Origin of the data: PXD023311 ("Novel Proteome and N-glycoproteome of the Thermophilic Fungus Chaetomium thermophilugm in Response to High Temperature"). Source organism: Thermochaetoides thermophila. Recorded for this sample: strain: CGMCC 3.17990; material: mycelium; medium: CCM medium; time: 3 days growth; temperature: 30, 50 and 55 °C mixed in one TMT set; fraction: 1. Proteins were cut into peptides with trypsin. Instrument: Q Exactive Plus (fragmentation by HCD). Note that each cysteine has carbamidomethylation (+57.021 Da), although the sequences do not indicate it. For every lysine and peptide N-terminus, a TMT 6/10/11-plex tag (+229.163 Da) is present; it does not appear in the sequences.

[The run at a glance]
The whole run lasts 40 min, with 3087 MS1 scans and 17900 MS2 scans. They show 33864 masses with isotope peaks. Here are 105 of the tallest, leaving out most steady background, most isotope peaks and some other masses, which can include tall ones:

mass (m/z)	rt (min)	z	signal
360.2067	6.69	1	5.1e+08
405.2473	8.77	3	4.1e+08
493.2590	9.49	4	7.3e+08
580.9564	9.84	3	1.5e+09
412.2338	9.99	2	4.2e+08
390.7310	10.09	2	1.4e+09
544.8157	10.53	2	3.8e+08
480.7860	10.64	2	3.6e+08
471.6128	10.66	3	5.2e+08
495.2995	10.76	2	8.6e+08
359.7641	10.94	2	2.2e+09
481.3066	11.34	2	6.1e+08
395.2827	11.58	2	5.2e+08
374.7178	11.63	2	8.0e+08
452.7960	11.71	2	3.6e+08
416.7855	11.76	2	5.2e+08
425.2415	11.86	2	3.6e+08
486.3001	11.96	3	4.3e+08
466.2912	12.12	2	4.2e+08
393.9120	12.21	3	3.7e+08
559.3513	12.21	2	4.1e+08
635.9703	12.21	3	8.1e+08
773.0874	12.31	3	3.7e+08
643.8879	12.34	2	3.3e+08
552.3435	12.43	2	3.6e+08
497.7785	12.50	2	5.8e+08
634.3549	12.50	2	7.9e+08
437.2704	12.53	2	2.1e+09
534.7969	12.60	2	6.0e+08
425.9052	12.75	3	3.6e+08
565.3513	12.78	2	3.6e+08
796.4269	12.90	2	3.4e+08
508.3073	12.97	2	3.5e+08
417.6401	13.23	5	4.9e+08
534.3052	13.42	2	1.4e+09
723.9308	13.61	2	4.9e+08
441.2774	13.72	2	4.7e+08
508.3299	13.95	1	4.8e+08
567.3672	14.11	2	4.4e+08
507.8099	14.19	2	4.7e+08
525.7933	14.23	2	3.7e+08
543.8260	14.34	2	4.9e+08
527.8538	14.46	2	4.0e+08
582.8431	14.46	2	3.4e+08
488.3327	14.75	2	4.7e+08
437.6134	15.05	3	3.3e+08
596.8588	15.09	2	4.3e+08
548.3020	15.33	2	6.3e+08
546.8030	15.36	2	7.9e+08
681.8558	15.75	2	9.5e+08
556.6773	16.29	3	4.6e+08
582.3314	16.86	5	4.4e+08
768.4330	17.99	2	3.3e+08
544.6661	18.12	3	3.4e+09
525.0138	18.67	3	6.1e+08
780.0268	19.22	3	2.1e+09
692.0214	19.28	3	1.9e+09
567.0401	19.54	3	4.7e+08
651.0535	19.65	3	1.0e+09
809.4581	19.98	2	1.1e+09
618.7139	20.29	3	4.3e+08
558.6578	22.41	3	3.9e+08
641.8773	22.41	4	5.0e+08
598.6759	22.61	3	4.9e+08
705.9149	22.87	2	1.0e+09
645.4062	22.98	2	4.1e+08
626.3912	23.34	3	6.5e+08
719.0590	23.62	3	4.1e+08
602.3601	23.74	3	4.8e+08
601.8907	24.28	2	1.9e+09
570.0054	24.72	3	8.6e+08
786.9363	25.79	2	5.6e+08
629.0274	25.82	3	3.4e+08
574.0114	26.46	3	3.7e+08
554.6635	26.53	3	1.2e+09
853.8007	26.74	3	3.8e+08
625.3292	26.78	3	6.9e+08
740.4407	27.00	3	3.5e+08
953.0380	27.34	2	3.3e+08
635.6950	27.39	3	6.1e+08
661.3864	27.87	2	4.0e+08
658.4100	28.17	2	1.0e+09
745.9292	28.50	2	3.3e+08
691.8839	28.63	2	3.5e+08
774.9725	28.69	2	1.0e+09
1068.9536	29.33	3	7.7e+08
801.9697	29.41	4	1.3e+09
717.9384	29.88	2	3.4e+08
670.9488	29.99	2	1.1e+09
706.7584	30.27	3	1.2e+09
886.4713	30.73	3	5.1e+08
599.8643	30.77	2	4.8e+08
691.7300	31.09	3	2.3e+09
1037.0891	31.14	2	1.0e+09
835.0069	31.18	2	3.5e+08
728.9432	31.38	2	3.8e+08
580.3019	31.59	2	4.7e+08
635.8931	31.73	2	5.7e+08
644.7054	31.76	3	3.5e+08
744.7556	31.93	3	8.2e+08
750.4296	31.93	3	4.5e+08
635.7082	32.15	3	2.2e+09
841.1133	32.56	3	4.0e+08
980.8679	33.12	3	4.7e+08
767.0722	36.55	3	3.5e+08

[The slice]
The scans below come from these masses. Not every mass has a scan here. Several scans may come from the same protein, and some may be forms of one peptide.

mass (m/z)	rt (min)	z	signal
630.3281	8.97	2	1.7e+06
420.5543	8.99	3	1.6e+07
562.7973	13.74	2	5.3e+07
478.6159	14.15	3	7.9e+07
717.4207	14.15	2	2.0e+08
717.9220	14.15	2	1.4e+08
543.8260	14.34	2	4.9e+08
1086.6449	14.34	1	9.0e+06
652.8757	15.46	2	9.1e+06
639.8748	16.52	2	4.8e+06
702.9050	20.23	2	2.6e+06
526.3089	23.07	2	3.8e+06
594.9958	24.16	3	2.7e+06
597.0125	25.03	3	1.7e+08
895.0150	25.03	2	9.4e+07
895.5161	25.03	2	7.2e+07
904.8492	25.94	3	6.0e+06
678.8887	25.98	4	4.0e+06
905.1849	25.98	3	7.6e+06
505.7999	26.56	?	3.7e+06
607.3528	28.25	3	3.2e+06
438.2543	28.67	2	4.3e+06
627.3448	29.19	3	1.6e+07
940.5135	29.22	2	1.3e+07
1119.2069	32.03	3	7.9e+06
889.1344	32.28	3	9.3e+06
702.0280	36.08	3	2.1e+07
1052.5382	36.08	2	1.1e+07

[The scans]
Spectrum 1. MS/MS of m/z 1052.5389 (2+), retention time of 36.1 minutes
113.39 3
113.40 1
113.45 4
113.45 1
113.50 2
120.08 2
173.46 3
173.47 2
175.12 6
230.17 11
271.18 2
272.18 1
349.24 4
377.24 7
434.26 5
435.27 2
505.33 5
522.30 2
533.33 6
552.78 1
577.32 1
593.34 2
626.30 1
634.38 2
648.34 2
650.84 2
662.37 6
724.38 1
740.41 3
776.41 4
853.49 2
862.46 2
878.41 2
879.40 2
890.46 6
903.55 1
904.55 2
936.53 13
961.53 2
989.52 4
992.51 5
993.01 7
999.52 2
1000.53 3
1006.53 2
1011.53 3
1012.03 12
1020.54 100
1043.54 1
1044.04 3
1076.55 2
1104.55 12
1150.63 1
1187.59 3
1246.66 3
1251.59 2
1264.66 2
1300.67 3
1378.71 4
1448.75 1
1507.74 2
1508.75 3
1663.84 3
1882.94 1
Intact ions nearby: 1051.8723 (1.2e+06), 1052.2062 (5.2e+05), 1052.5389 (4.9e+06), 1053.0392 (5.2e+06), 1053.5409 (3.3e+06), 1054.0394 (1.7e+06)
Best candidate: FGVENNVDM(+15.99)IFASFIR
Reliability: secure, 99%
Close rivals: n/a
From: Pyruvate kinase (CTHT_0017880, G0S2N6, Chaetomium thermophilum)
Assignments: 175.12 [y1+ +R], 435.27 [y3+ +FI], 522.30 [y4+ +S], 593.34 [y5+ +A], 740.41 [y6+ +F], 853.49 [y7+ +I], 1000.53 [y8+ +M(+15.99)], 377.24 [b1+ +F], 434.26 [b2+ +G], 533.33 [b3+ +V], 662.37 [b4+ +E], 776.41 [b5+ +N], 890.46 [b6+ +N], 989.52 [b7+ +V], 1104.55 [b8+ +D], 1251.59 [b9+ +M(+15.99)], 271.18 [y2-NH3+], 936.53 [y8-CH4SO+], 1150.63 [y10-CH4SO+], 1264.66 [y11-CH4SO+], 1378.71 [y12-CH4SO+], 1507.74 [y13-CH4SO+], 1663.84 [y15-CH4SO+], 1187.59 [b9-CH4SO+], 1300.67 [b10-CH4SO+], 349.24 [a1+], 505.33 [a3+], 634.38 [a4+], 862.46 [a6+], 961.53 [a7+], 1076.55 [a8+], 1020.54 [prec-CH4SO++], 1043.54 [prec-H2O++], 120.08 [Imm-F], 230.17 [whole tag], 1044.04 [prec-H2O++ isotope], 1508.75 [y13-CH4SO+ isotope]

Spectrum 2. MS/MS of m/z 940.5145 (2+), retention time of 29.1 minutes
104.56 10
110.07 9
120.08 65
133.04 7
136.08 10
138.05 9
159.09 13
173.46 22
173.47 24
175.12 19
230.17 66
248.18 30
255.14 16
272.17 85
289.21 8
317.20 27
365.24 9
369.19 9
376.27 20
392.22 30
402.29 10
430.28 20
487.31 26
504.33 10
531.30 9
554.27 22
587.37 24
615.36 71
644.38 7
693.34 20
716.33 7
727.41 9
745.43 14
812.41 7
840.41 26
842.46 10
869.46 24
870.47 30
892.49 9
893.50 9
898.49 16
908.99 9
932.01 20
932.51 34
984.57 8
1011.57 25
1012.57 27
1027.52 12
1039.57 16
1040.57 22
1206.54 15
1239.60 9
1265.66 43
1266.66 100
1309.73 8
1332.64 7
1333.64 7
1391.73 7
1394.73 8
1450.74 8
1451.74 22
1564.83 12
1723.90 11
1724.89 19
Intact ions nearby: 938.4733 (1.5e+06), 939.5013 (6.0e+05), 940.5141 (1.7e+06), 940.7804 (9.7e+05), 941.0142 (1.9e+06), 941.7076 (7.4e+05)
Best candidate: SLGQPEGLPSLWNPR
Reliability: secure, 99%
Close rivals: n/a
From: Serine-type endopeptidase-like protein (CTHT_0039850, G0S8P3, Chaetomium thermophilum)
Assignments: 175.12 [y1+ +R], 272.17 [y2+ +P], 869.46 [y7+], 1039.57 [y9+ +GL], 1265.66 [y11+ +PE], 1450.74 [y13+ +GQ], 317.20 [b1+ +S], 430.28 [b2+ +L], 487.31 [b3+ +G], 615.36 [b4+ +Q], 898.49 [b7+ +PEG], 1011.57 [b8+ +L], 255.14 [y2-NH3+], 369.19 [y3-NH3+], 289.21 [a1+], 402.29 [a2+], 587.37 [a4+], 932.01 [prec-NH3++], 159.09 [Imm-W], 230.17 [whole tag], 932.51 [prec-NH3++ isotope], 1012.57 [b8+ isotope]

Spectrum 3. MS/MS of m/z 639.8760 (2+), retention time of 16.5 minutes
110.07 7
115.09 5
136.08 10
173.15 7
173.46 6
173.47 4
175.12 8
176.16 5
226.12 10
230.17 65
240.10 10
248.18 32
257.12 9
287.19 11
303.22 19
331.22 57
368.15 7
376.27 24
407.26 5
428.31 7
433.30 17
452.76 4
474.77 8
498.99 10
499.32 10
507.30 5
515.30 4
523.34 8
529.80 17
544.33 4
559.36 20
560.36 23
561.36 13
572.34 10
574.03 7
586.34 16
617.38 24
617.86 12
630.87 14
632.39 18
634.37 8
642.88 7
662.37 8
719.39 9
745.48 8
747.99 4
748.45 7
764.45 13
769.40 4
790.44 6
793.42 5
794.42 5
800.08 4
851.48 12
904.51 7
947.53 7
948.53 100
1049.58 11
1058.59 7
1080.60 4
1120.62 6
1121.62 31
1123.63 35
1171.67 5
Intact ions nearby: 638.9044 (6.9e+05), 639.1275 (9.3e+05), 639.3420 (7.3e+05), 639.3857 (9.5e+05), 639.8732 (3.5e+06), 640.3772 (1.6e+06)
Best candidate: TPSFGPSK
Reliability: secure, 99%
Close rivals: n/a
From: U3 small nucleolar RNA-associated protein 22 (CTHT_0016900, G0S2E0, Chaetomium thermophilum)
Assignments: 376.27 [y1+ +K], 560.36 [y3+ +PS], 617.38 [y4+ +G], 764.45 [y5+ +F], 851.48 [y6+ +S], 948.53 [y7+ +P], 474.77 [y7++], 331.22 [b1+ +T], 515.30 [b3+ +PS], 662.37 [b4+ +F], 719.39 [b5+ +G], 303.22 [a1+], 634.37 [a4+], 630.87 [prec-H2O++], 230.17 [whole tag]

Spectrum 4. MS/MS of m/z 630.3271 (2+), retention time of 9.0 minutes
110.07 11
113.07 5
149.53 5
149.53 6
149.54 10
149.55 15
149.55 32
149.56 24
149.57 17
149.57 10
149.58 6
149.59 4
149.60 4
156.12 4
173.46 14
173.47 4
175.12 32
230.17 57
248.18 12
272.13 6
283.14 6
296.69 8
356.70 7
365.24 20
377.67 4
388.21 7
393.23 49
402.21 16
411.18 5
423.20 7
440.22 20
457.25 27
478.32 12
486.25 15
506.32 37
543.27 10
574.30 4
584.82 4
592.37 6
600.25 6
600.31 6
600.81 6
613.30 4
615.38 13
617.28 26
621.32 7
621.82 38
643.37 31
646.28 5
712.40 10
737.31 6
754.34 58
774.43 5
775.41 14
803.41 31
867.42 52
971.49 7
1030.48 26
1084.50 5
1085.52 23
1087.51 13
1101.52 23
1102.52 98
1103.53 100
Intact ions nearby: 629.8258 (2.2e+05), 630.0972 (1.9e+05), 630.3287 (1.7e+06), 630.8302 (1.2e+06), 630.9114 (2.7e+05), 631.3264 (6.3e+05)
Best candidate: YIHCPANR
Reliability: secure, 99%
Close rivals: n/a
From: Carbohydrate kinase PfkB domain-containing protein (CTHT_0065770, G0SGB9, Chaetomium thermophilum)
Assignments: 175.12 [y1+ +R], 457.25 [y4+ +PAN], 617.28 [y5+ +C], 754.34 [y6+ +H], 377.67 [y6++], 867.42 [y7+ +I], 393.23 [b1+ +Y], 506.32 [b2+ +I], 643.37 [b3+ +H], 803.41 [b4+ +C], 402.21 [b4++], 971.49 [b6+ +PA], 486.25 [b6++], 543.27 [b7++ +N], 272.13 [y2-NH3+], 440.22 [y4-NH3+], 600.25 [y5-NH3+], 737.31 [y6-NH3+], 365.24 [a1+], 478.32 [a2+], 615.38 [a3+], 775.41 [a4+], 621.32 [prec-H2O++], 621.82 [prec-NH3++], 283.14 [int PAN], 411.18 [int IHC], 110.07 [Imm-H], 230.17 [whole tag]

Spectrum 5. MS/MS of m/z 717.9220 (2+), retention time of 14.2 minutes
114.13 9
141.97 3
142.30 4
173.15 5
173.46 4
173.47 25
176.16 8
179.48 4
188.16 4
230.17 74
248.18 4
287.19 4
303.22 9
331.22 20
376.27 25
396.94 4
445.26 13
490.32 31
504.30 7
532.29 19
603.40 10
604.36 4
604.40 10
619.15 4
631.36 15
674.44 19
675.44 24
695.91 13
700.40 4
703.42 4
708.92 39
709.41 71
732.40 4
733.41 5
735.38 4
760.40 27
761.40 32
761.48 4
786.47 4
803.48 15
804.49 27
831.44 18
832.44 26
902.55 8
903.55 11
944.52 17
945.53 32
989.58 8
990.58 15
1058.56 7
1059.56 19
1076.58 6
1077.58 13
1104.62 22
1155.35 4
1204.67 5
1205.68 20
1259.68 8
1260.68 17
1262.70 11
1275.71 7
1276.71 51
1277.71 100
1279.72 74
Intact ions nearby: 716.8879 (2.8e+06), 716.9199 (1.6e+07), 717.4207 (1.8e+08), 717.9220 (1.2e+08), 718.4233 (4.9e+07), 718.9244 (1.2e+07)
Best candidate: TNSVEAINK with an M+1 precursor
Reliability: secure, 99%
Close rivals: n/a
From: Pyruvate kinase (CTHT_0017880, G0S2N6, Chaetomium thermophilum)
Assignments: 376.27 [y1+ +K], 490.32 [y2+ +N], 603.40 [y3+ +I], 674.44 [y4+ +A], 803.48 [y5+ +E], 902.55 [y6+ +V], 989.58 [y7+ +S], 331.22 [b1+ +T], 445.26 [b2+ +N], 532.29 [b3+ +S], 631.36 [b4+ +V], 760.40 [b5+ +E], 831.44 [b6+ +A], 944.52 [b7+ +I], 1058.56 [b8+ +N], 303.22 [a1+], 504.30 [a3+], 732.40 [a5+], 230.17 [whole tag], 604.40 [y3+ isotope], 675.44 [y4+ isotope], 761.40 [b5+ isotope], 804.49 [y5+ isotope], 832.44 [b6+ isotope], 903.55 [y6+ isotope], 945.53 [b7+ isotope], 990.58 [y7+ isotope], 1059.56 [b8+ isotope]

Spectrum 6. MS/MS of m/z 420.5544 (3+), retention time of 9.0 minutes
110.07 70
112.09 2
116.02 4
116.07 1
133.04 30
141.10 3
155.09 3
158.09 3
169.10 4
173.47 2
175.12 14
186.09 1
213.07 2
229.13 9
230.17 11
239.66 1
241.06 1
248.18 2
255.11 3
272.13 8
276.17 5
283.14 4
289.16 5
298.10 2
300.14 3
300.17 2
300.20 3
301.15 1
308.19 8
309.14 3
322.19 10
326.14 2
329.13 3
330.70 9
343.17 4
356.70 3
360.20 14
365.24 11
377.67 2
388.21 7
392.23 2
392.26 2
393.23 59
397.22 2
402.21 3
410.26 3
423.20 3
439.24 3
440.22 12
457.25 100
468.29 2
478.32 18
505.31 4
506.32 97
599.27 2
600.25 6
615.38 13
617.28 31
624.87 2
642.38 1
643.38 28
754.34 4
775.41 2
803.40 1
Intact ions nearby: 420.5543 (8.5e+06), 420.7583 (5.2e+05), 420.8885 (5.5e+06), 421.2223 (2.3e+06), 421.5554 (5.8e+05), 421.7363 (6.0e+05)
The same neutral mass as scan 4, at another charge and at about the same time. The peaks in common include that scan's b3+, b4+, b4++, y1+, y4+, y5+, y6+ and y6++.
Best candidate: YIHCPANR
Reliability: secure, 99%
Close rivals: n/a
From: Carbohydrate kinase PfkB domain-containing protein (CTHT_0065770, G0SGB9, Chaetomium thermophilum)
Assignments: 175.12 [y1+ +R], 289.16 [y2+ +N], 360.20 [y3+ +A], 457.25 [y4+ +P], 229.13 [y4++], 617.28 [y5+ +C], 309.14 [y5++], 754.34 [y6+ +H], 377.67 [y6++], 393.23 [b1+ +Y], 506.32 [b2+ +I], 643.38 [b3+ +H], 322.19 [b3++], 803.40 [b4+ +C], 402.21 [b4++], 158.09 [y1-NH3+], 272.13 [y2-NH3+], 343.17 [y3-NH3+], 439.24 [y4-H2O+], 440.22 [y4-NH3+], 600.25 [y5-NH3+], 365.24 [a1+], 478.32 [a2+], 615.38 [a3+], 775.41 [a4+], 141.10 [int PA-CO], 169.10 [int PA], 186.09 [int AN], 283.14 [int PAN], 298.10 [int HC], 329.13 [int CPA], 110.07 [Imm-H], 112.09 [Imm-R-NH3], 133.04 [Imm-C(cam)], 230.17 [whole tag]

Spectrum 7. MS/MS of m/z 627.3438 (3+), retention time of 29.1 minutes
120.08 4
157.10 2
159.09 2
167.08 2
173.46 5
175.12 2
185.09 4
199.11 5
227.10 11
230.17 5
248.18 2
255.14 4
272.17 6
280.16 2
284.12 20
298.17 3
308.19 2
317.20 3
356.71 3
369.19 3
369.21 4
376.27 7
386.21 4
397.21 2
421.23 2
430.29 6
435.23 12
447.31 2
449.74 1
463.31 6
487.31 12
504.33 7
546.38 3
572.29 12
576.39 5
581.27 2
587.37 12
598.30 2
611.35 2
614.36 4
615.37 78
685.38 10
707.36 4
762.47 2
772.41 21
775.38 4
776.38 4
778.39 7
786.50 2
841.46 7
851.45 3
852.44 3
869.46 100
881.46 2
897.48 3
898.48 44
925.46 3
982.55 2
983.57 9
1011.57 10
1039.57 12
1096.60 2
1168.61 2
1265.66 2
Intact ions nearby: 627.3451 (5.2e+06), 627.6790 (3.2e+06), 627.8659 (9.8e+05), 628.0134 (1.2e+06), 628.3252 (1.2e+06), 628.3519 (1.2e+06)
The same neutral mass as scan 2, at another charge and at about the same time. Recurring here: scan 2's b4+, b7+, b8+, y1+, y2+, y7+, y9+ and y11+.
Best candidate: SLGQPEGLPSLWNPR
Reliability: secure, 99%
Close rivals: n/a
From: Serine-type endopeptidase-like protein (CTHT_0039850, G0S8P3, Chaetomium thermophilum)
Assignments: 175.12 [y1+ +R], 272.17 [y2+ +P], 386.21 [y3+ +N], 572.29 [y4+ +W], 685.38 [y5+ +L], 772.41 [y6+ +S], 869.46 [y7+ +P], 435.23 [y7++], 982.55 [y8+ +L], 1039.57 [y9+ +G], 1168.61 [y10+ +E], 1265.66 [y11+ +P], 317.20 [b1+ +S], 430.29 [b2+ +L], 487.31 [b3+ +G], 615.37 [b4+ +Q], 841.46 [b6+ +PE], 898.48 [b7+ +G], 1011.57 [b8+ +L], 255.14 [y2-NH3+], 369.19 [y3-NH3+], 851.45 [y7-H2O+], 852.44 [y7-NH3+], 881.46 [b7-NH3+], 587.37 [a4+], 983.57 [a8+], 157.10 [int PS-CO], 167.08 [int PS-H2O], 185.09 [int PS], 199.11 [int PE-CO], 227.10 [int PE], 280.16 [int LPS-H2O], 284.12 [int PEG], 298.17 [int LPS], 397.21 [int PEGL], 598.30 [int PSLWN], 159.09 [Imm-W], 230.17 [whole tag]

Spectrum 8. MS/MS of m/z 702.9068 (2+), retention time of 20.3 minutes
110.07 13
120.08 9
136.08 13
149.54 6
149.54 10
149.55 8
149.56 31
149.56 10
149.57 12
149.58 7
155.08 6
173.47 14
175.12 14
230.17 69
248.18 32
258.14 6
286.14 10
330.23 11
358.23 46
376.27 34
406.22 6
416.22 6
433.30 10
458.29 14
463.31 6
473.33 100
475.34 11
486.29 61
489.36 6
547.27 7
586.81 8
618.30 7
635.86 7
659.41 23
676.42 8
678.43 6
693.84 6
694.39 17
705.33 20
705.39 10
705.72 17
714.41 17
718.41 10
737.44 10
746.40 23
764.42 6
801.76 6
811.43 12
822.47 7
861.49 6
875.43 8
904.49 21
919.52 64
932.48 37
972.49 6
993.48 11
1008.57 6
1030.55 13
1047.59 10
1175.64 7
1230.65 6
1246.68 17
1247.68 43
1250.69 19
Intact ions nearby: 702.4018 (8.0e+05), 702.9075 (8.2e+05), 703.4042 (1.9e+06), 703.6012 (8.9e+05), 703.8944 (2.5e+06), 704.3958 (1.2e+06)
Best candidate: QQPYWPK
Reliability: secure, 99%
Close rivals: n/a
From: Eukaryotic translation initiation factor eIF1a-like protein (CTHT_0037070, G0S7P5, Chaetomium thermophilum)
Assignments: 376.27 [y1+ +K], 473.33 [y2+ +P], 659.41 [y3+ +W], 822.47 [y4+ +Y], 919.52 [y5+ +P], 1047.59 [y6+ +Q], 358.23 [b1+ +Q], 486.29 [b2+ +Q], 746.40 [b4+ +PY], 932.48 [b5+ +W], 1030.55 [y6-NH3+], 330.23 [a1+], 458.29 [a2+], 718.41 [a4+], 904.49 [a5+], 694.39 [prec-NH3++], 136.08 [Imm-Y], 230.17 [whole tag]

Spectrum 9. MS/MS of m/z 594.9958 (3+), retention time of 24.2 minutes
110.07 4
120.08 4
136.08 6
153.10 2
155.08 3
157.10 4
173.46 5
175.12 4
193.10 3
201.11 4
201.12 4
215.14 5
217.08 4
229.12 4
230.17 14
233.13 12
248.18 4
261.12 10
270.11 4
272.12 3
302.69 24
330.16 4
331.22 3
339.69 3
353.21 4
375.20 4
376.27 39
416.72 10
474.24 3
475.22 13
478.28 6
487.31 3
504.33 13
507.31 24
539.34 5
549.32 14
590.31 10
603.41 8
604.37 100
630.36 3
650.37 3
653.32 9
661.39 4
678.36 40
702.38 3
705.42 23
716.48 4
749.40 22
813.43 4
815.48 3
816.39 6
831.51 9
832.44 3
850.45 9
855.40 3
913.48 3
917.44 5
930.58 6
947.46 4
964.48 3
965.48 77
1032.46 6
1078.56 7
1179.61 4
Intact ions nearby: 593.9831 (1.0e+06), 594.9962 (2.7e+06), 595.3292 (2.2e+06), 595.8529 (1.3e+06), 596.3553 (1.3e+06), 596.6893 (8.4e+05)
Best candidate: TFAEATDITPMK
Reliability: secure, 99%
Close rivals: n/a
From: Serine-type endopeptidase-like protein (CTHT_0039850, G0S8P3, Chaetomium thermophilum)
Assignments: 376.27 [y1+ +K], 507.31 [y2+ +M], 604.37 [y3+ +P], 302.69 [y3++], 705.42 [y4+ +T], 353.21 [y4++], 331.22 [b1+ +T], 478.28 [b2+ +F], 549.32 [b3+ +A], 678.36 [b4+ +E], 749.40 [b5+ +A], 850.45 [b6+ +T], 965.48 [b7+ +D], 1078.56 [b8+ +I], 1179.61 [b9+ +T], 832.44 [b6-H2O+], 947.46 [b7-H2O+], 650.37 [a4+], 201.12 [int DI-CO], 215.14 [int IT], 217.08 [int TD], 229.12 [int DI], 272.12 [int AEA], 330.16 [int TDI], 120.08 [Imm-F], 230.17 [whole tag]

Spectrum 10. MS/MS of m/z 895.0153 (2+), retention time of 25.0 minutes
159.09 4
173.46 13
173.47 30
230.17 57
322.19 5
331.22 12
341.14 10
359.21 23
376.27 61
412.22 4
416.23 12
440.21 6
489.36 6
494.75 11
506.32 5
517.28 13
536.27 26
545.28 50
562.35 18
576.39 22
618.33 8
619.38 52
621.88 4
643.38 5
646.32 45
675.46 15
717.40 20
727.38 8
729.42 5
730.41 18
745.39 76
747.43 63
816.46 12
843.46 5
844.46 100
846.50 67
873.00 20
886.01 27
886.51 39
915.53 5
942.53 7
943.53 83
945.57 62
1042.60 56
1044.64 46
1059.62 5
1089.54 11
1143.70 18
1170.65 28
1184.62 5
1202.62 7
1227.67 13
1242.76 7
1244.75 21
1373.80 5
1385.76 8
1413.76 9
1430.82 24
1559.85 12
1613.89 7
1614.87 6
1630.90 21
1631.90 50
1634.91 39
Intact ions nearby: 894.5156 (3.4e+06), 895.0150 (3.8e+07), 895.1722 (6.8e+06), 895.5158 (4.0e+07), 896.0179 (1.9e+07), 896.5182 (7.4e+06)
Best candidate: EGETVVVVQGWK
Reliability: secure, 99%
Close rivals: n/a
From: Pyruvate kinase (CTHT_0017880, G0S2N6, Chaetomium thermophilum)
Assignments: 376.27 [y1+ +K], 562.35 [y2+ +W], 619.38 [y3+ +G], 747.43 [y4+ +Q], 846.50 [y5+ +V], 945.57 [y6+ +V], 1044.64 [y7+ +V], 1143.70 [y8+ +V], 1244.75 [y9+ +T], 1373.80 [y10+ +E], 1430.82 [y11+ +G], 359.21 [b1+ +E], 416.23 [b2+ +G], 545.28 [b3+ +E], 646.32 [b4+ +T], 745.39 [b5+ +V], 844.46 [b6+ +V], 943.53 [b7+ +V], 1042.60 [b8+ +V], 1170.65 [b9+ +Q], 1227.67 [b10+ +G], 1413.76 [b11+ +W], 729.42 [y4-H2O+], 730.41 [y4-NH3+], 727.38 [b5-H2O+], 331.22 [a1+], 517.28 [a3+], 618.33 [a4+], 717.40 [a5+], 816.46 [a6+], 915.53 [a7+], 1385.76 [a11+], 886.01 [prec-H2O++], 886.51 [prec-NH3++], 159.09 [Imm-W], 230.17 [whole tag]

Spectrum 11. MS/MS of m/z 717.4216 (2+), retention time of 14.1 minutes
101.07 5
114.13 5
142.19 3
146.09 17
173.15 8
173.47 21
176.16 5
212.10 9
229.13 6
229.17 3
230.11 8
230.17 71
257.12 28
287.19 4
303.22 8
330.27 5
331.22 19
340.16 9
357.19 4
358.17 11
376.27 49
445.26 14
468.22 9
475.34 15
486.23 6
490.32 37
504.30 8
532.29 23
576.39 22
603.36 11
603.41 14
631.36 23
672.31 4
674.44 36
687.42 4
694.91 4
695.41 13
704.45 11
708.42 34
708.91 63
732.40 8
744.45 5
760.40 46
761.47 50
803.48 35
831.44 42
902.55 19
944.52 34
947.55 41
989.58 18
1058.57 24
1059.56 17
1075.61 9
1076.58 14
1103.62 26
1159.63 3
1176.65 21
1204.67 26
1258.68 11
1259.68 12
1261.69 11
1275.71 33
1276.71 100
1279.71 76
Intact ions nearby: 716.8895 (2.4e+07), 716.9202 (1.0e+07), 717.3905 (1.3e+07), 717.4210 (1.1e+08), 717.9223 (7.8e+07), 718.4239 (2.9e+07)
Best candidate: TNSVEAINK
Reliability: secure, 99%
Close rivals: n/a
From: Pyruvate kinase (CTHT_0017880, G0S2N6, Chaetomium thermophilum)
Assignments: 376.27 [y1+ +K], 490.32 [y2+ +N], 674.44 [y4+ +AI], 803.48 [y5+ +E], 902.55 [y6+ +V], 989.58 [y7+ +S], 1103.62 [y8+ +N], 331.22 [b1+ +T], 445.26 [b2+ +N], 532.29 [b3+ +S], 631.36 [b4+ +V], 760.40 [b5+ +E], 831.44 [b6+ +A], 944.52 [b7+ +I], 1058.57 [b8+ +N], 303.22 [a1+], 504.30 [a3+], 603.36 [a4+], 732.40 [a5+], 708.42 [prec-H2O++], 708.91 [prec-NH3++], 230.17 [whole tag]

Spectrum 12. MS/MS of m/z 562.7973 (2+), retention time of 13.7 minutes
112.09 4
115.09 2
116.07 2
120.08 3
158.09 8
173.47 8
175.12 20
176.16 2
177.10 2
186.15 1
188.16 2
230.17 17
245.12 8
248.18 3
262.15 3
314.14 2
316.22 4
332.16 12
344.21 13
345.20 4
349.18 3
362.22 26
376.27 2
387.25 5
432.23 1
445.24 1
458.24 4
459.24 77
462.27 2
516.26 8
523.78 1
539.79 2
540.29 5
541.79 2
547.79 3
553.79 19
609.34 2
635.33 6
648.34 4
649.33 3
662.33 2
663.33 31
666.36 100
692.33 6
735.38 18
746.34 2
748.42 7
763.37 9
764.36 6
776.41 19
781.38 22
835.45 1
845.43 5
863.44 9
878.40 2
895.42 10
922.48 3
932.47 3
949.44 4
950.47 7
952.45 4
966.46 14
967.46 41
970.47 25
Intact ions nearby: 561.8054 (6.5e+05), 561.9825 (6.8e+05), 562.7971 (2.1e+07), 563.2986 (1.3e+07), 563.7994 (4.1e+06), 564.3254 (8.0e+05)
Best candidate: NN(+0.98)GFISSR
Reliability: secure, 99%
Close rivals: n/a
From: Pyruvate kinase (CTHT_0017880, G0S2N6, Chaetomium thermophilum)
Assignments: 175.12 [y1+ +R], 262.15 [y2+ +S], 349.18 [y3+ +S], 462.27 [y4+ +I], 609.34 [y5+ +F], 666.36 [y6+ +G], 781.38 [y7+ +N(+0.98)], 344.21 [b1+ +N], 459.24 [b2+ +N(+0.98)], 516.26 [b3+ +G], 663.33 [b4+ +F], 776.41 [b5+ +I], 863.44 [b6+ +S], 950.47 [b7+ +S], 158.09 [y1-NH3+], 245.12 [y2-NH3+], 332.16 [y3-NH3+], 445.24 [y4-NH3+], 648.34 [y6-H2O+], 649.33 [y6-NH3+], 763.37 [y7-H2O+], 845.43 [b6-H2O+], 932.47 [b7-H2O+], 316.22 [a1+], 635.33 [a4+], 748.42 [a5+], 835.45 [a6+], 922.48 [a7+], 553.79 [prec-H2O++], 112.09 [Imm-R-NH3], 120.08 [Imm-F], 230.17 [whole tag]

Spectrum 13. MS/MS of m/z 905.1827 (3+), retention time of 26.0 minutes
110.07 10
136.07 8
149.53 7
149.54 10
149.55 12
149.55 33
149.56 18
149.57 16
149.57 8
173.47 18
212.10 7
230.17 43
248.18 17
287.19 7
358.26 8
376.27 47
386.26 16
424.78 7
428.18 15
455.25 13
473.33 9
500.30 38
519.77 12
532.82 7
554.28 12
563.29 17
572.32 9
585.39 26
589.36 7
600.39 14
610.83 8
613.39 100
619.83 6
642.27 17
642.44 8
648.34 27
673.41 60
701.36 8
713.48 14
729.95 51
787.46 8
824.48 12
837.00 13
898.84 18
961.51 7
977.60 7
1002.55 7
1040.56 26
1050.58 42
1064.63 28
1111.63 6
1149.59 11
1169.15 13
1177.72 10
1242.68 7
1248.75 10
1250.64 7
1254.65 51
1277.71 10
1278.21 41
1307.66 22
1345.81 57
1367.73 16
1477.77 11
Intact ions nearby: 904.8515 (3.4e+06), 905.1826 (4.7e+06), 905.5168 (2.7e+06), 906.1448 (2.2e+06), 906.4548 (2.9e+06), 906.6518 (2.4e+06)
Best candidate: GVNLPNTDVDLPALSEKDK with an M+1 precursor
Reliability: secure, 99%
Close rivals: n/a
From: Pyruvate kinase (CTHT_0017880, G0S2N6, Chaetomium thermophilum)
Assignments: 376.27 [y1+ +K], 424.78 [y3++ +KD], 977.60 [y4+ +E], 1064.63 [y5+ +S], 532.82 [y5++], 1177.72 [y6+ +L], 589.36 [y6++], 1248.75 [y7+ +A], 1345.81 [y8+ +P], 673.41 [y8++], 729.95 [y9++ +L], 787.46 [y10++ +D], 837.00 [y11++ +V], 1050.58 [y15++], 287.19 [b1+ +G], 386.26 [b2+ +V], 500.30 [b3+ +N], 613.39 [b4+ +L], 824.48 [b6+ +PN], 1040.56 [b8+ +TD], 1254.65 [b10+ +VD], 1367.73 [b11+ +L], 1111.63 [b17++], 1169.15 [b18++ +D], 358.26 [a2+], 585.39 [a4+], 898.84 [prec-H2O+++], 212.10 [int PN], 428.18 [int PNTD], 642.27 [int PNTDVD], 230.17 [whole tag]

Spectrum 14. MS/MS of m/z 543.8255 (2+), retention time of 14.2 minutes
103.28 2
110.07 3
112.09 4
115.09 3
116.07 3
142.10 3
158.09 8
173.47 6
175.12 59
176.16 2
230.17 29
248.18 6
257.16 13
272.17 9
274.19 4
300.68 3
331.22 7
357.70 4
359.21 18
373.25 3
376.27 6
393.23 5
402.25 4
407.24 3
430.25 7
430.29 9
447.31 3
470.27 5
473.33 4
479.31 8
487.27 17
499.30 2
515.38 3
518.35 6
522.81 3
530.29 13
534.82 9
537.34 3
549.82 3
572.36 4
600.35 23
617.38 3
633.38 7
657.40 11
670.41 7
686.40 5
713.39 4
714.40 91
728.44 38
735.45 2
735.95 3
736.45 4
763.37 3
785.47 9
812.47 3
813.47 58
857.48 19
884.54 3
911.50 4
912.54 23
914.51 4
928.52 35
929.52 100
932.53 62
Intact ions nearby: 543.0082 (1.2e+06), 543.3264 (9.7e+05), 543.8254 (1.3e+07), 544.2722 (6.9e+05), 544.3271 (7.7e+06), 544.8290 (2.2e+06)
Best candidate: EAGLNVVR
Reliability: secure, 99%
Close rivals: n/a
From: Pyruvate kinase (CTHT_0017880, G0S2N6, Chaetomium thermophilum)
Assignments: 175.12 [y1+ +R], 274.19 [y2+ +V], 373.25 [y3+ +V], 657.40 [y6+ +GLN], 728.44 [y7+ +A], 359.21 [b1+ +E], 430.25 [b2+ +A], 487.27 [b3+ +G], 600.35 [b4+ +L], 714.40 [b5+ +N], 813.47 [b6+ +V], 912.54 [b7+ +V], 158.09 [y1-NH3+], 257.16 [y2-NH3+], 470.27 [y4-NH3+], 331.22 [a1+], 402.25 [a2+], 572.36 [a4+], 686.40 [a5+], 785.47 [a6+], 884.54 [a7+], 534.82 [prec-H2O++], 112.09 [Imm-R-NH3], 230.17 [whole tag]

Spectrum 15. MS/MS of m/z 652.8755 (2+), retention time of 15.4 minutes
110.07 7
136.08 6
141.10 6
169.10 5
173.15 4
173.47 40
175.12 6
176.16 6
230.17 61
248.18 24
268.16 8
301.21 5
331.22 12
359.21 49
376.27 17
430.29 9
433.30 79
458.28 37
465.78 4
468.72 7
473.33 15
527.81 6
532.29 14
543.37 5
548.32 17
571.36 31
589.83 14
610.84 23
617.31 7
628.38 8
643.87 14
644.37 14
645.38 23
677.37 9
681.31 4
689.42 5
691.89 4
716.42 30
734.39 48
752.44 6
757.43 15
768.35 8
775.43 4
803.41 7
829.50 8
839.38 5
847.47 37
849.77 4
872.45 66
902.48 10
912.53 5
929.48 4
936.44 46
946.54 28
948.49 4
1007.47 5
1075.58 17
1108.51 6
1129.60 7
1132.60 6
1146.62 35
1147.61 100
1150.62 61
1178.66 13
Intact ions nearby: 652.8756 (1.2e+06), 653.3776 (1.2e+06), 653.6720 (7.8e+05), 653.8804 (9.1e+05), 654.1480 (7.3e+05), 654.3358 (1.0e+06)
Best candidate: EVLGEDGK
Reliability: secure, 99%
Close rivals: n/a
From: Pyruvate kinase (CTHT_0017880, G0S2N6, Chaetomium thermophilum)
Assignments: 376.27 [y1+ +K], 433.30 [y2+ +G], 548.32 [y3+ +D], 677.37 [y4+ +E], 734.39 [y5+ +G], 847.47 [y6+ +L], 946.54 [y7+ +V], 359.21 [b1+ +E], 458.28 [b2+ +V], 571.36 [b3+ +L], 628.38 [b4+ +G], 757.43 [b5+ +E], 872.45 [b6+ +D], 929.48 [b7+ +G], 331.22 [a1+], 430.29 [a2+], 543.37 [a3+], 643.87 [prec-H2O++], 644.37 [prec-NH3++], 230.17 [whole tag]

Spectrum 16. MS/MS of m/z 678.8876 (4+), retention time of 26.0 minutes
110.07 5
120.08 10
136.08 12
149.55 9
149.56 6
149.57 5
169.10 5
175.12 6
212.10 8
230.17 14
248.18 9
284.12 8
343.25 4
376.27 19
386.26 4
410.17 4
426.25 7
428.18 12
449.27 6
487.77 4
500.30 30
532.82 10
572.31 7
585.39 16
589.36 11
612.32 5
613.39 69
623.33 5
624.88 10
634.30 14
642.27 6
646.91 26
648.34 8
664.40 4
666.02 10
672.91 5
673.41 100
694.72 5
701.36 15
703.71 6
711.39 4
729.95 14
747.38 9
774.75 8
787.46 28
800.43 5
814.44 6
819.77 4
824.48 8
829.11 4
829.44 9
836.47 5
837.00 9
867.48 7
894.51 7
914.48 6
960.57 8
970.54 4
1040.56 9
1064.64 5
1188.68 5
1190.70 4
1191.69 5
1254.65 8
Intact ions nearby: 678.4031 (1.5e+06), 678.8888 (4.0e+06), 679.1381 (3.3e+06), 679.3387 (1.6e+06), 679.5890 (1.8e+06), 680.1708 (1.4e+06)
Best candidate: GVNLPNTDVDLPALSEKDK
Reliability: secure, 99%
Close rivals: n/a
From: Pyruvate kinase (CTHT_0017880, G0S2N6, Chaetomium thermophilum)
Assignments: 376.27 [y1+ +K], 1064.64 [y5+], 532.82 [y5++], 589.36 [y6++ +L], 624.88 [y7++ +A], 673.41 [y8++ +P], 449.27 [y8+++], 729.95 [y9++ +L], 787.46 [y10++ +D], 837.00 [y11++ +V], 894.51 [y12++ +D], 386.26 [b2+ +GV], 500.30 [b3+ +N], 613.39 [b4+ +L], 824.48 [b6+ +PN], 1040.56 [b8+ +TD], 1254.65 [b10+ +VD], 960.57 [y4-NH3+], 664.40 [y8-H2O++], 585.39 [a4+], 169.10 [int PA], 212.10 [int PN], 428.18 [int PNTD], 642.27 [int PNTDVD], 230.17 [whole tag]

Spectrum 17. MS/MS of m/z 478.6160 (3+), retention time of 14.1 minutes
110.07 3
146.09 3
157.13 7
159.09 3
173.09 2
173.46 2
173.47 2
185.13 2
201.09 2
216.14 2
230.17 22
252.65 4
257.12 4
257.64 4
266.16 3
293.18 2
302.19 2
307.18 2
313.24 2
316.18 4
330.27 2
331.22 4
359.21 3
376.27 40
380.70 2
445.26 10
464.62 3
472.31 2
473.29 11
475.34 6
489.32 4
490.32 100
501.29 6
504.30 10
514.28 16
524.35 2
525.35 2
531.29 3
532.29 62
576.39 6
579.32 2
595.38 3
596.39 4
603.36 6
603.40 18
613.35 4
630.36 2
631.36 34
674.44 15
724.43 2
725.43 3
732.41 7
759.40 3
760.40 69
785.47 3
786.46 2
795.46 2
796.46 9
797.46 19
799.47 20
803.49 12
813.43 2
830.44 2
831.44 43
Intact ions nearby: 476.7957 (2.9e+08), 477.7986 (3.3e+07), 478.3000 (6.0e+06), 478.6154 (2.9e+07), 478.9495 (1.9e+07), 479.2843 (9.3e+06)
Same neutral mass as scan 11, at another charge and at about the same time. Shared peaks include scan 11's b3+, b4+, b5+, b6+, y1+, y2+, y4+ and y5+.
Best candidate: TNSVEAINK
Reliability: secure, 99%
Close rivals: n/a
From: Pyruvate kinase (CTHT_0017880, G0S2N6, Chaetomium thermophilum)
Assignments: 376.27 [y1+ +K], 490.32 [y2+ +N], 603.40 [y3+ +I], 674.44 [y4+ +A], 803.49 [y5+ +E], 331.22 [b1+ +T], 445.26 [b2+ +N], 532.29 [b3+ +S], 631.36 [b4+ +V], 760.40 [b5+ +E], 831.44 [b6+ +A], 472.31 [y2-H2O+], 473.29 [y2-NH3+], 785.47 [y5-H2O+], 514.28 [b3-H2O+], 613.35 [b4-H2O+], 813.43 [b6-H2O+], 504.30 [a3+], 732.41 [a5+], 157.13 [int AI-CO], 173.09 [int EA-CO], 185.13 [int AI], 201.09 [int EA], 230.17 [whole tag]

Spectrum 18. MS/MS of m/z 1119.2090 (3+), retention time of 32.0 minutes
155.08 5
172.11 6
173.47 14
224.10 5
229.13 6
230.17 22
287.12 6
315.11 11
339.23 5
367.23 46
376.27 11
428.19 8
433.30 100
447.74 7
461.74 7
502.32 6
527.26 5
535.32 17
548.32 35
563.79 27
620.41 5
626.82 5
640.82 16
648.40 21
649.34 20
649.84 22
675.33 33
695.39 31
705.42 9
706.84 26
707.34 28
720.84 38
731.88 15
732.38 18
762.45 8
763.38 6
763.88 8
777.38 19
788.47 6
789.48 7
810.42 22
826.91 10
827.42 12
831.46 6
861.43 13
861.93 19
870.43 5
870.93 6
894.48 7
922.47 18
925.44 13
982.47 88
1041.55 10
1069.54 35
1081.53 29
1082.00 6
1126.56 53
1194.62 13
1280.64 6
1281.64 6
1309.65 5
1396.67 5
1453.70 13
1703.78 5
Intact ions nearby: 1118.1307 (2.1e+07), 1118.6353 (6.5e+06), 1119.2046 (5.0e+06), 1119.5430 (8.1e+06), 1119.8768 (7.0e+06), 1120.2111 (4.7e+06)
Best candidate: HPALGGCFGPGCLVSYGSDLVGDDFN(+0.98)GK
Reliability: secure, 99%
Close rivals: n/a
From: Serine-type endopeptidase-like protein (CTHT_0039850, G0S8P3, Chaetomium thermophilum)
Assignments: 376.27 [y1+ +K], 433.30 [y2+ +G], 548.32 [y3+ +N(+0.98)], 695.39 [y4+ +F], 810.42 [y5+ +D], 925.44 [y6+ +D], 982.47 [y7+ +G], 1081.53 [y8+ +V], 1194.62 [y9+ +L], 1309.65 [y10+ +D], 1396.67 [y11+ +S], 1453.70 [y12+ +G], 1703.78 [y14+ +SY], 367.23 [b1+ +H], 535.32 [b3+ +PA], 648.40 [b4+ +L], 705.42 [b5+ +G], 762.45 [b6+ +G], 922.47 [b7+ +C], 461.74 [b7++], 1069.54 [b8+ +F], 1126.56 [b9+ +G], 563.79 [b9++], 1280.64 [b11+ +PG], 640.82 [b11++], 720.84 [b12++ +C], 777.38 [b13++ +L], 826.91 [b14++ +V], 870.43 [b15++ +S], 861.43 [b15-H2O++], 339.23 [a1+], 620.41 [a4+], 894.48 [a7+], 1041.55 [a8+], 155.08 [int GP], 315.11 [int PGC], 428.19 [int PGCL], 527.26 [int PGCLV], 230.17 [whole tag], 827.42 [b14++ isotope], 861.93 [b15-H2O++ isotope], 870.93 [b15++ isotope], 1281.64 [b11+ isotope]

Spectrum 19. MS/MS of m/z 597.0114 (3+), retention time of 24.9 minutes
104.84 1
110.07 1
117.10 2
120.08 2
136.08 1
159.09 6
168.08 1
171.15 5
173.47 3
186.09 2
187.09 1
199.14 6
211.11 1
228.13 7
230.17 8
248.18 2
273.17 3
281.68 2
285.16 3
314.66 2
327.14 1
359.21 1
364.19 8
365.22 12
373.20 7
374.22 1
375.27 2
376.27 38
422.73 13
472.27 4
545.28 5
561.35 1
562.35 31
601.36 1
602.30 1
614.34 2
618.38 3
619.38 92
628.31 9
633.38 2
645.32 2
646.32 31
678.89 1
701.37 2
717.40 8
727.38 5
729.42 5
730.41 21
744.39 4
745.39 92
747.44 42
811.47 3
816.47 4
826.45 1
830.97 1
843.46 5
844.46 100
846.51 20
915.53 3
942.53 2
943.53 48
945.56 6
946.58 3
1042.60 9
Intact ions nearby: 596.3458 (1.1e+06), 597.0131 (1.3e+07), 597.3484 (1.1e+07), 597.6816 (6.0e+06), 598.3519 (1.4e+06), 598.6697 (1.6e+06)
The same neutral mass as scan 10, at another charge and at about the same time. Shared peaks include that scan's b6+, b7+, b8+, y1+, y2+, y3+, y4+ and y5+.
Best candidate: EGETVVVVQGWK
Reliability: secure, 99%
Close rivals: n/a
From: Pyruvate kinase (CTHT_0017880, G0S2N6, Chaetomium thermophilum)
Assignments: 376.27 [y1+ +K], 562.35 [y2+ +W], 281.68 [y2++], 619.38 [y3+ +G], 747.44 [y4+ +Q], 374.22 [y4++], 846.51 [y5+ +V], 359.21 [b1+ +E], 545.28 [b3+ +GE], 646.32 [b4+ +T], 745.39 [b5+ +V], 844.46 [b6+ +V], 943.53 [b7+ +V], 1042.60 [b8+ +V], 273.17 [y2-NH3++], 601.36 [y3-H2O+], 729.42 [y4-H2O+], 730.41 [y4-NH3+], 678.89 [y10-NH3++], 628.31 [b4-H2O+], 727.38 [b5-H2O+], 826.45 [b6-H2O+], 717.40 [a5+], 816.47 [a6+], 915.53 [a7+], 171.15 [int VV-CO], 186.09 [int QG], 199.14 [int VV], 228.13 [int VQ], 285.16 [int VQG], 159.09 [Imm-W], 230.17 [whole tag]

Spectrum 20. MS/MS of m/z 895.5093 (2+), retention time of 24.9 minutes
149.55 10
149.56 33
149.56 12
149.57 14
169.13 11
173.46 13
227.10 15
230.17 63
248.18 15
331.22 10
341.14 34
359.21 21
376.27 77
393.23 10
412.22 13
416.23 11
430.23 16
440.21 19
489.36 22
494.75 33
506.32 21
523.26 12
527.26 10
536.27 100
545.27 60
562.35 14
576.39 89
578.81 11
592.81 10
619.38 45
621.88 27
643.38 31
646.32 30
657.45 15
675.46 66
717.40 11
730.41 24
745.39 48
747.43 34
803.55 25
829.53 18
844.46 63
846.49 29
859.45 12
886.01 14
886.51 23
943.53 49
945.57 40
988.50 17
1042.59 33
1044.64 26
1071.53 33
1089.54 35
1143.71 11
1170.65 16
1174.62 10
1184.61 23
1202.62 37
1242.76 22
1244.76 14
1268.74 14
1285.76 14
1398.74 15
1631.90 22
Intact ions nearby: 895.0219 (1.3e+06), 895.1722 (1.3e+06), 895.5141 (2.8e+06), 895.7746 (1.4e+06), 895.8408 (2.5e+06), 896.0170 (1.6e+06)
Best candidate: EGETVVVVQGWK with an M+1 precursor
Reliability: probable, 90%
Close rivals: n/a
From: Pyruvate kinase (CTHT_0017880, G0S2N6, Chaetomium thermophilum)
Assignments: 376.27 [y1+ +K], 562.35 [y2+ +W], 619.38 [y3+ +G], 747.43 [y4+ +Q], 945.57 [y6+ +VV], 1044.64 [y7+ +V], 1143.71 [y8+ +V], 1244.76 [y9+ +T], 359.21 [b1+ +E], 416.23 [b2+ +G], 545.27 [b3+ +E], 646.32 [b4+ +T], 745.39 [b5+ +V], 844.46 [b6+ +V], 943.53 [b7+ +V], 1042.59 [b8+ +V], 1170.65 [b9+ +Q], 730.41 [y4-NH3+], 527.26 [b3-H2O+], 331.22 [a1+], 717.40 [a5+], 886.01 [prec-H2O++], 886.51 [prec-NH3++], 230.17 [whole tag]

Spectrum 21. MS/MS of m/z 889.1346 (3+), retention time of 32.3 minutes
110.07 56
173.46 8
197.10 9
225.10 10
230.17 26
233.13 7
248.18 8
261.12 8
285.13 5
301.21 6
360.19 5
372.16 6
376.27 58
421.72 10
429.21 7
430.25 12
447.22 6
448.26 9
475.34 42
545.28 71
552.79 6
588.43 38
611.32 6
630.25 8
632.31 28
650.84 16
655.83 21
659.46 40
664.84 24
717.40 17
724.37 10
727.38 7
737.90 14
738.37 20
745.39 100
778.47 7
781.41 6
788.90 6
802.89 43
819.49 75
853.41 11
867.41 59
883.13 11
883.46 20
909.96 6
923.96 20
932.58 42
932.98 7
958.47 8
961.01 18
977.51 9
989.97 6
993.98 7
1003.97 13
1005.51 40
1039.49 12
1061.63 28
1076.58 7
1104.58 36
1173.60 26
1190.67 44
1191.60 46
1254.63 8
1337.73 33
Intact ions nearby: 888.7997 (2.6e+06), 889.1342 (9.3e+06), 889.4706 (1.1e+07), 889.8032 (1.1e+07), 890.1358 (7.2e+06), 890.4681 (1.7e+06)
Best candidate: AEN(+0.98)SIPYVSHFEELCALVK
Reliability: secure, 99%
Close rivals: n/a
From: Pyruvate kinase (CTHT_0017880, G0S2N6, Chaetomium thermophilum)
Assignments: 376.27 [y1+ +K], 475.34 [y2+ +V], 588.43 [y3+ +L], 659.46 [y4+ +A], 819.49 [y5+ +C], 932.58 [y6+ +L], 1061.63 [y7+ +E], 1190.67 [y8+ +E], 1337.73 [y9+ +F], 737.90 [y10++ +H], 781.41 [y11++ +S], 961.01 [y14++ +PYV], 301.21 [b1+ +A], 430.25 [b2+ +E], 545.28 [b3+ +N(+0.98)], 632.31 [b4+ +S], 745.39 [b5+ +I], 1005.51 [b7+ +PY], 1104.58 [b8+ +V], 1191.60 [b9+ +S], 664.84 [b10++ +H], 738.37 [b11++ +F], 802.89 [b12++ +E], 867.41 [b13++ +E], 923.96 [b14++ +L], 1003.97 [b15++ +C], 1039.49 [b16++ +A], 727.38 [b5-H2O+], 1173.60 [b9-H2O+], 655.83 [b10-H2O++], 717.40 [a5+], 977.51 [a7+], 1076.58 [a8+], 883.13 [prec-H2O+++], 883.46 [prec-NH3+++], 197.10 [int SH-CO], 225.10 [int SH], 233.13 [int PY-CO], 261.12 [int PY], 285.13 [int HF], 360.19 [int PYV], 372.16 [int SHF], 447.22 [int PYVS], 110.07 [Imm-H], 230.17 [whole tag]

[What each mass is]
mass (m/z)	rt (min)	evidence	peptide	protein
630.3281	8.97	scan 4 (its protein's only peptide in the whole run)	YIHCPANR	Carbohydrate kinase PfkB domain-containing protein (G0SGB9) (rests on one peptide)
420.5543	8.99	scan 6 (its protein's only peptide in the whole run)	YIHCPANR	Carbohydrate kinase PfkB domain-containing protein (G0SGB9) (rests on one peptide)
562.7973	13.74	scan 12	NN(+0.98)GFISSR	Pyruvate kinase (G0S2N6)
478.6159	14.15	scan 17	TNSVEAINK	Pyruvate kinase (G0S2N6)
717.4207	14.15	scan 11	TNSVEAINK	Pyruvate kinase (G0S2N6)
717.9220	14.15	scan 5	TNSVEAINK with an M+1 precursor	Pyruvate kinase (G0S2N6)
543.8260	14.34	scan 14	EAGLNVVR	Pyruvate kinase (G0S2N6)
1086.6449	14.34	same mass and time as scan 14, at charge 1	EAGLNVVR	Pyruvate kinase (G0S2N6)
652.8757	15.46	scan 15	EVLGEDGK	Pyruvate kinase (G0S2N6)
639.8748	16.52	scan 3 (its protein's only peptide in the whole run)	TPSFGPSK	U3 small nucleolar RNA-associated protein 22 (G0S2E0) (rests on one peptide)
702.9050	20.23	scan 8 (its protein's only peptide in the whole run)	QQPYWPK	Eukaryotic translation initiation factor eIF1a-like protein (G0S7P5) (rests on one peptide)
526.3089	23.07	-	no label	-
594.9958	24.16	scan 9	TFAEATDITPMK	Serine-type endopeptidase-like protein (G0S8P3)
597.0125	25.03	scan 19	EGETVVVVQGWK	Pyruvate kinase (G0S2N6)
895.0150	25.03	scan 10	EGETVVVVQGWK	Pyruvate kinase (G0S2N6)
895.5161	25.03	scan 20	EGETVVVVQGWK with an M+1 precursor	Pyruvate kinase (G0S2N6)
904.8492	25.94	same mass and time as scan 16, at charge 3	GVNLPNTDVDLPALSEKDK	Pyruvate kinase (G0S2N6)
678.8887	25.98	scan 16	GVNLPNTDVDLPALSEKDK	Pyruvate kinase (G0S2N6)
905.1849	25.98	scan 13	GVNLPNTDVDLPALSEKDK with an M+1 precursor	Pyruvate kinase (G0S2N6)
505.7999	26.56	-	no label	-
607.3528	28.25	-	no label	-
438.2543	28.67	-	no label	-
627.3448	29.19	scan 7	SLGQPEGLPSLWNPR	Serine-type endopeptidase-like protein (G0S8P3)
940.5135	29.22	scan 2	SLGQPEGLPSLWNPR	Serine-type endopeptidase-like protein (G0S8P3)
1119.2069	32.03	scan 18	HPALGGCFGPGCLVSYGSDLVGDDFN(+0.98)GK	Serine-type endopeptidase-like protein (G0S8P3)
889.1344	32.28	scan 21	AEN(+0.98)SIPYVSHFEELCALVK	Pyruvate kinase (G0S2N6)
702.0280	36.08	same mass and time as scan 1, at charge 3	FGVENNVDM(+15.99)IFASFIR	Pyruvate kinase (G0S2N6)
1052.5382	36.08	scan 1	FGVENNVDM(+15.99)IFASFIR	Pyruvate kinase (G0S2N6)

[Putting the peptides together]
- Scans 1, 5, 10, 11, 12, 13, 14, 15, 16, 17, 19, 20 and 21: 8 peptides of Pyruvate kinase (CTHT_0017880, G0S2N6, Chaetomium thermophilum). These scans cover residues 44-52, 55-62, 182-189, 191-209, 214-229, 239-246, 368-386 and 492-503 of its 528 residues.
- Scans 2, 7, 9 and 18: 3 peptides of Serine-type endopeptidase-like protein (CTHT_0039850, G0S8P3, Chaetomium thermophilum). These scans cover residues 168-195, 651-662 and 824-838 of its 919 residues.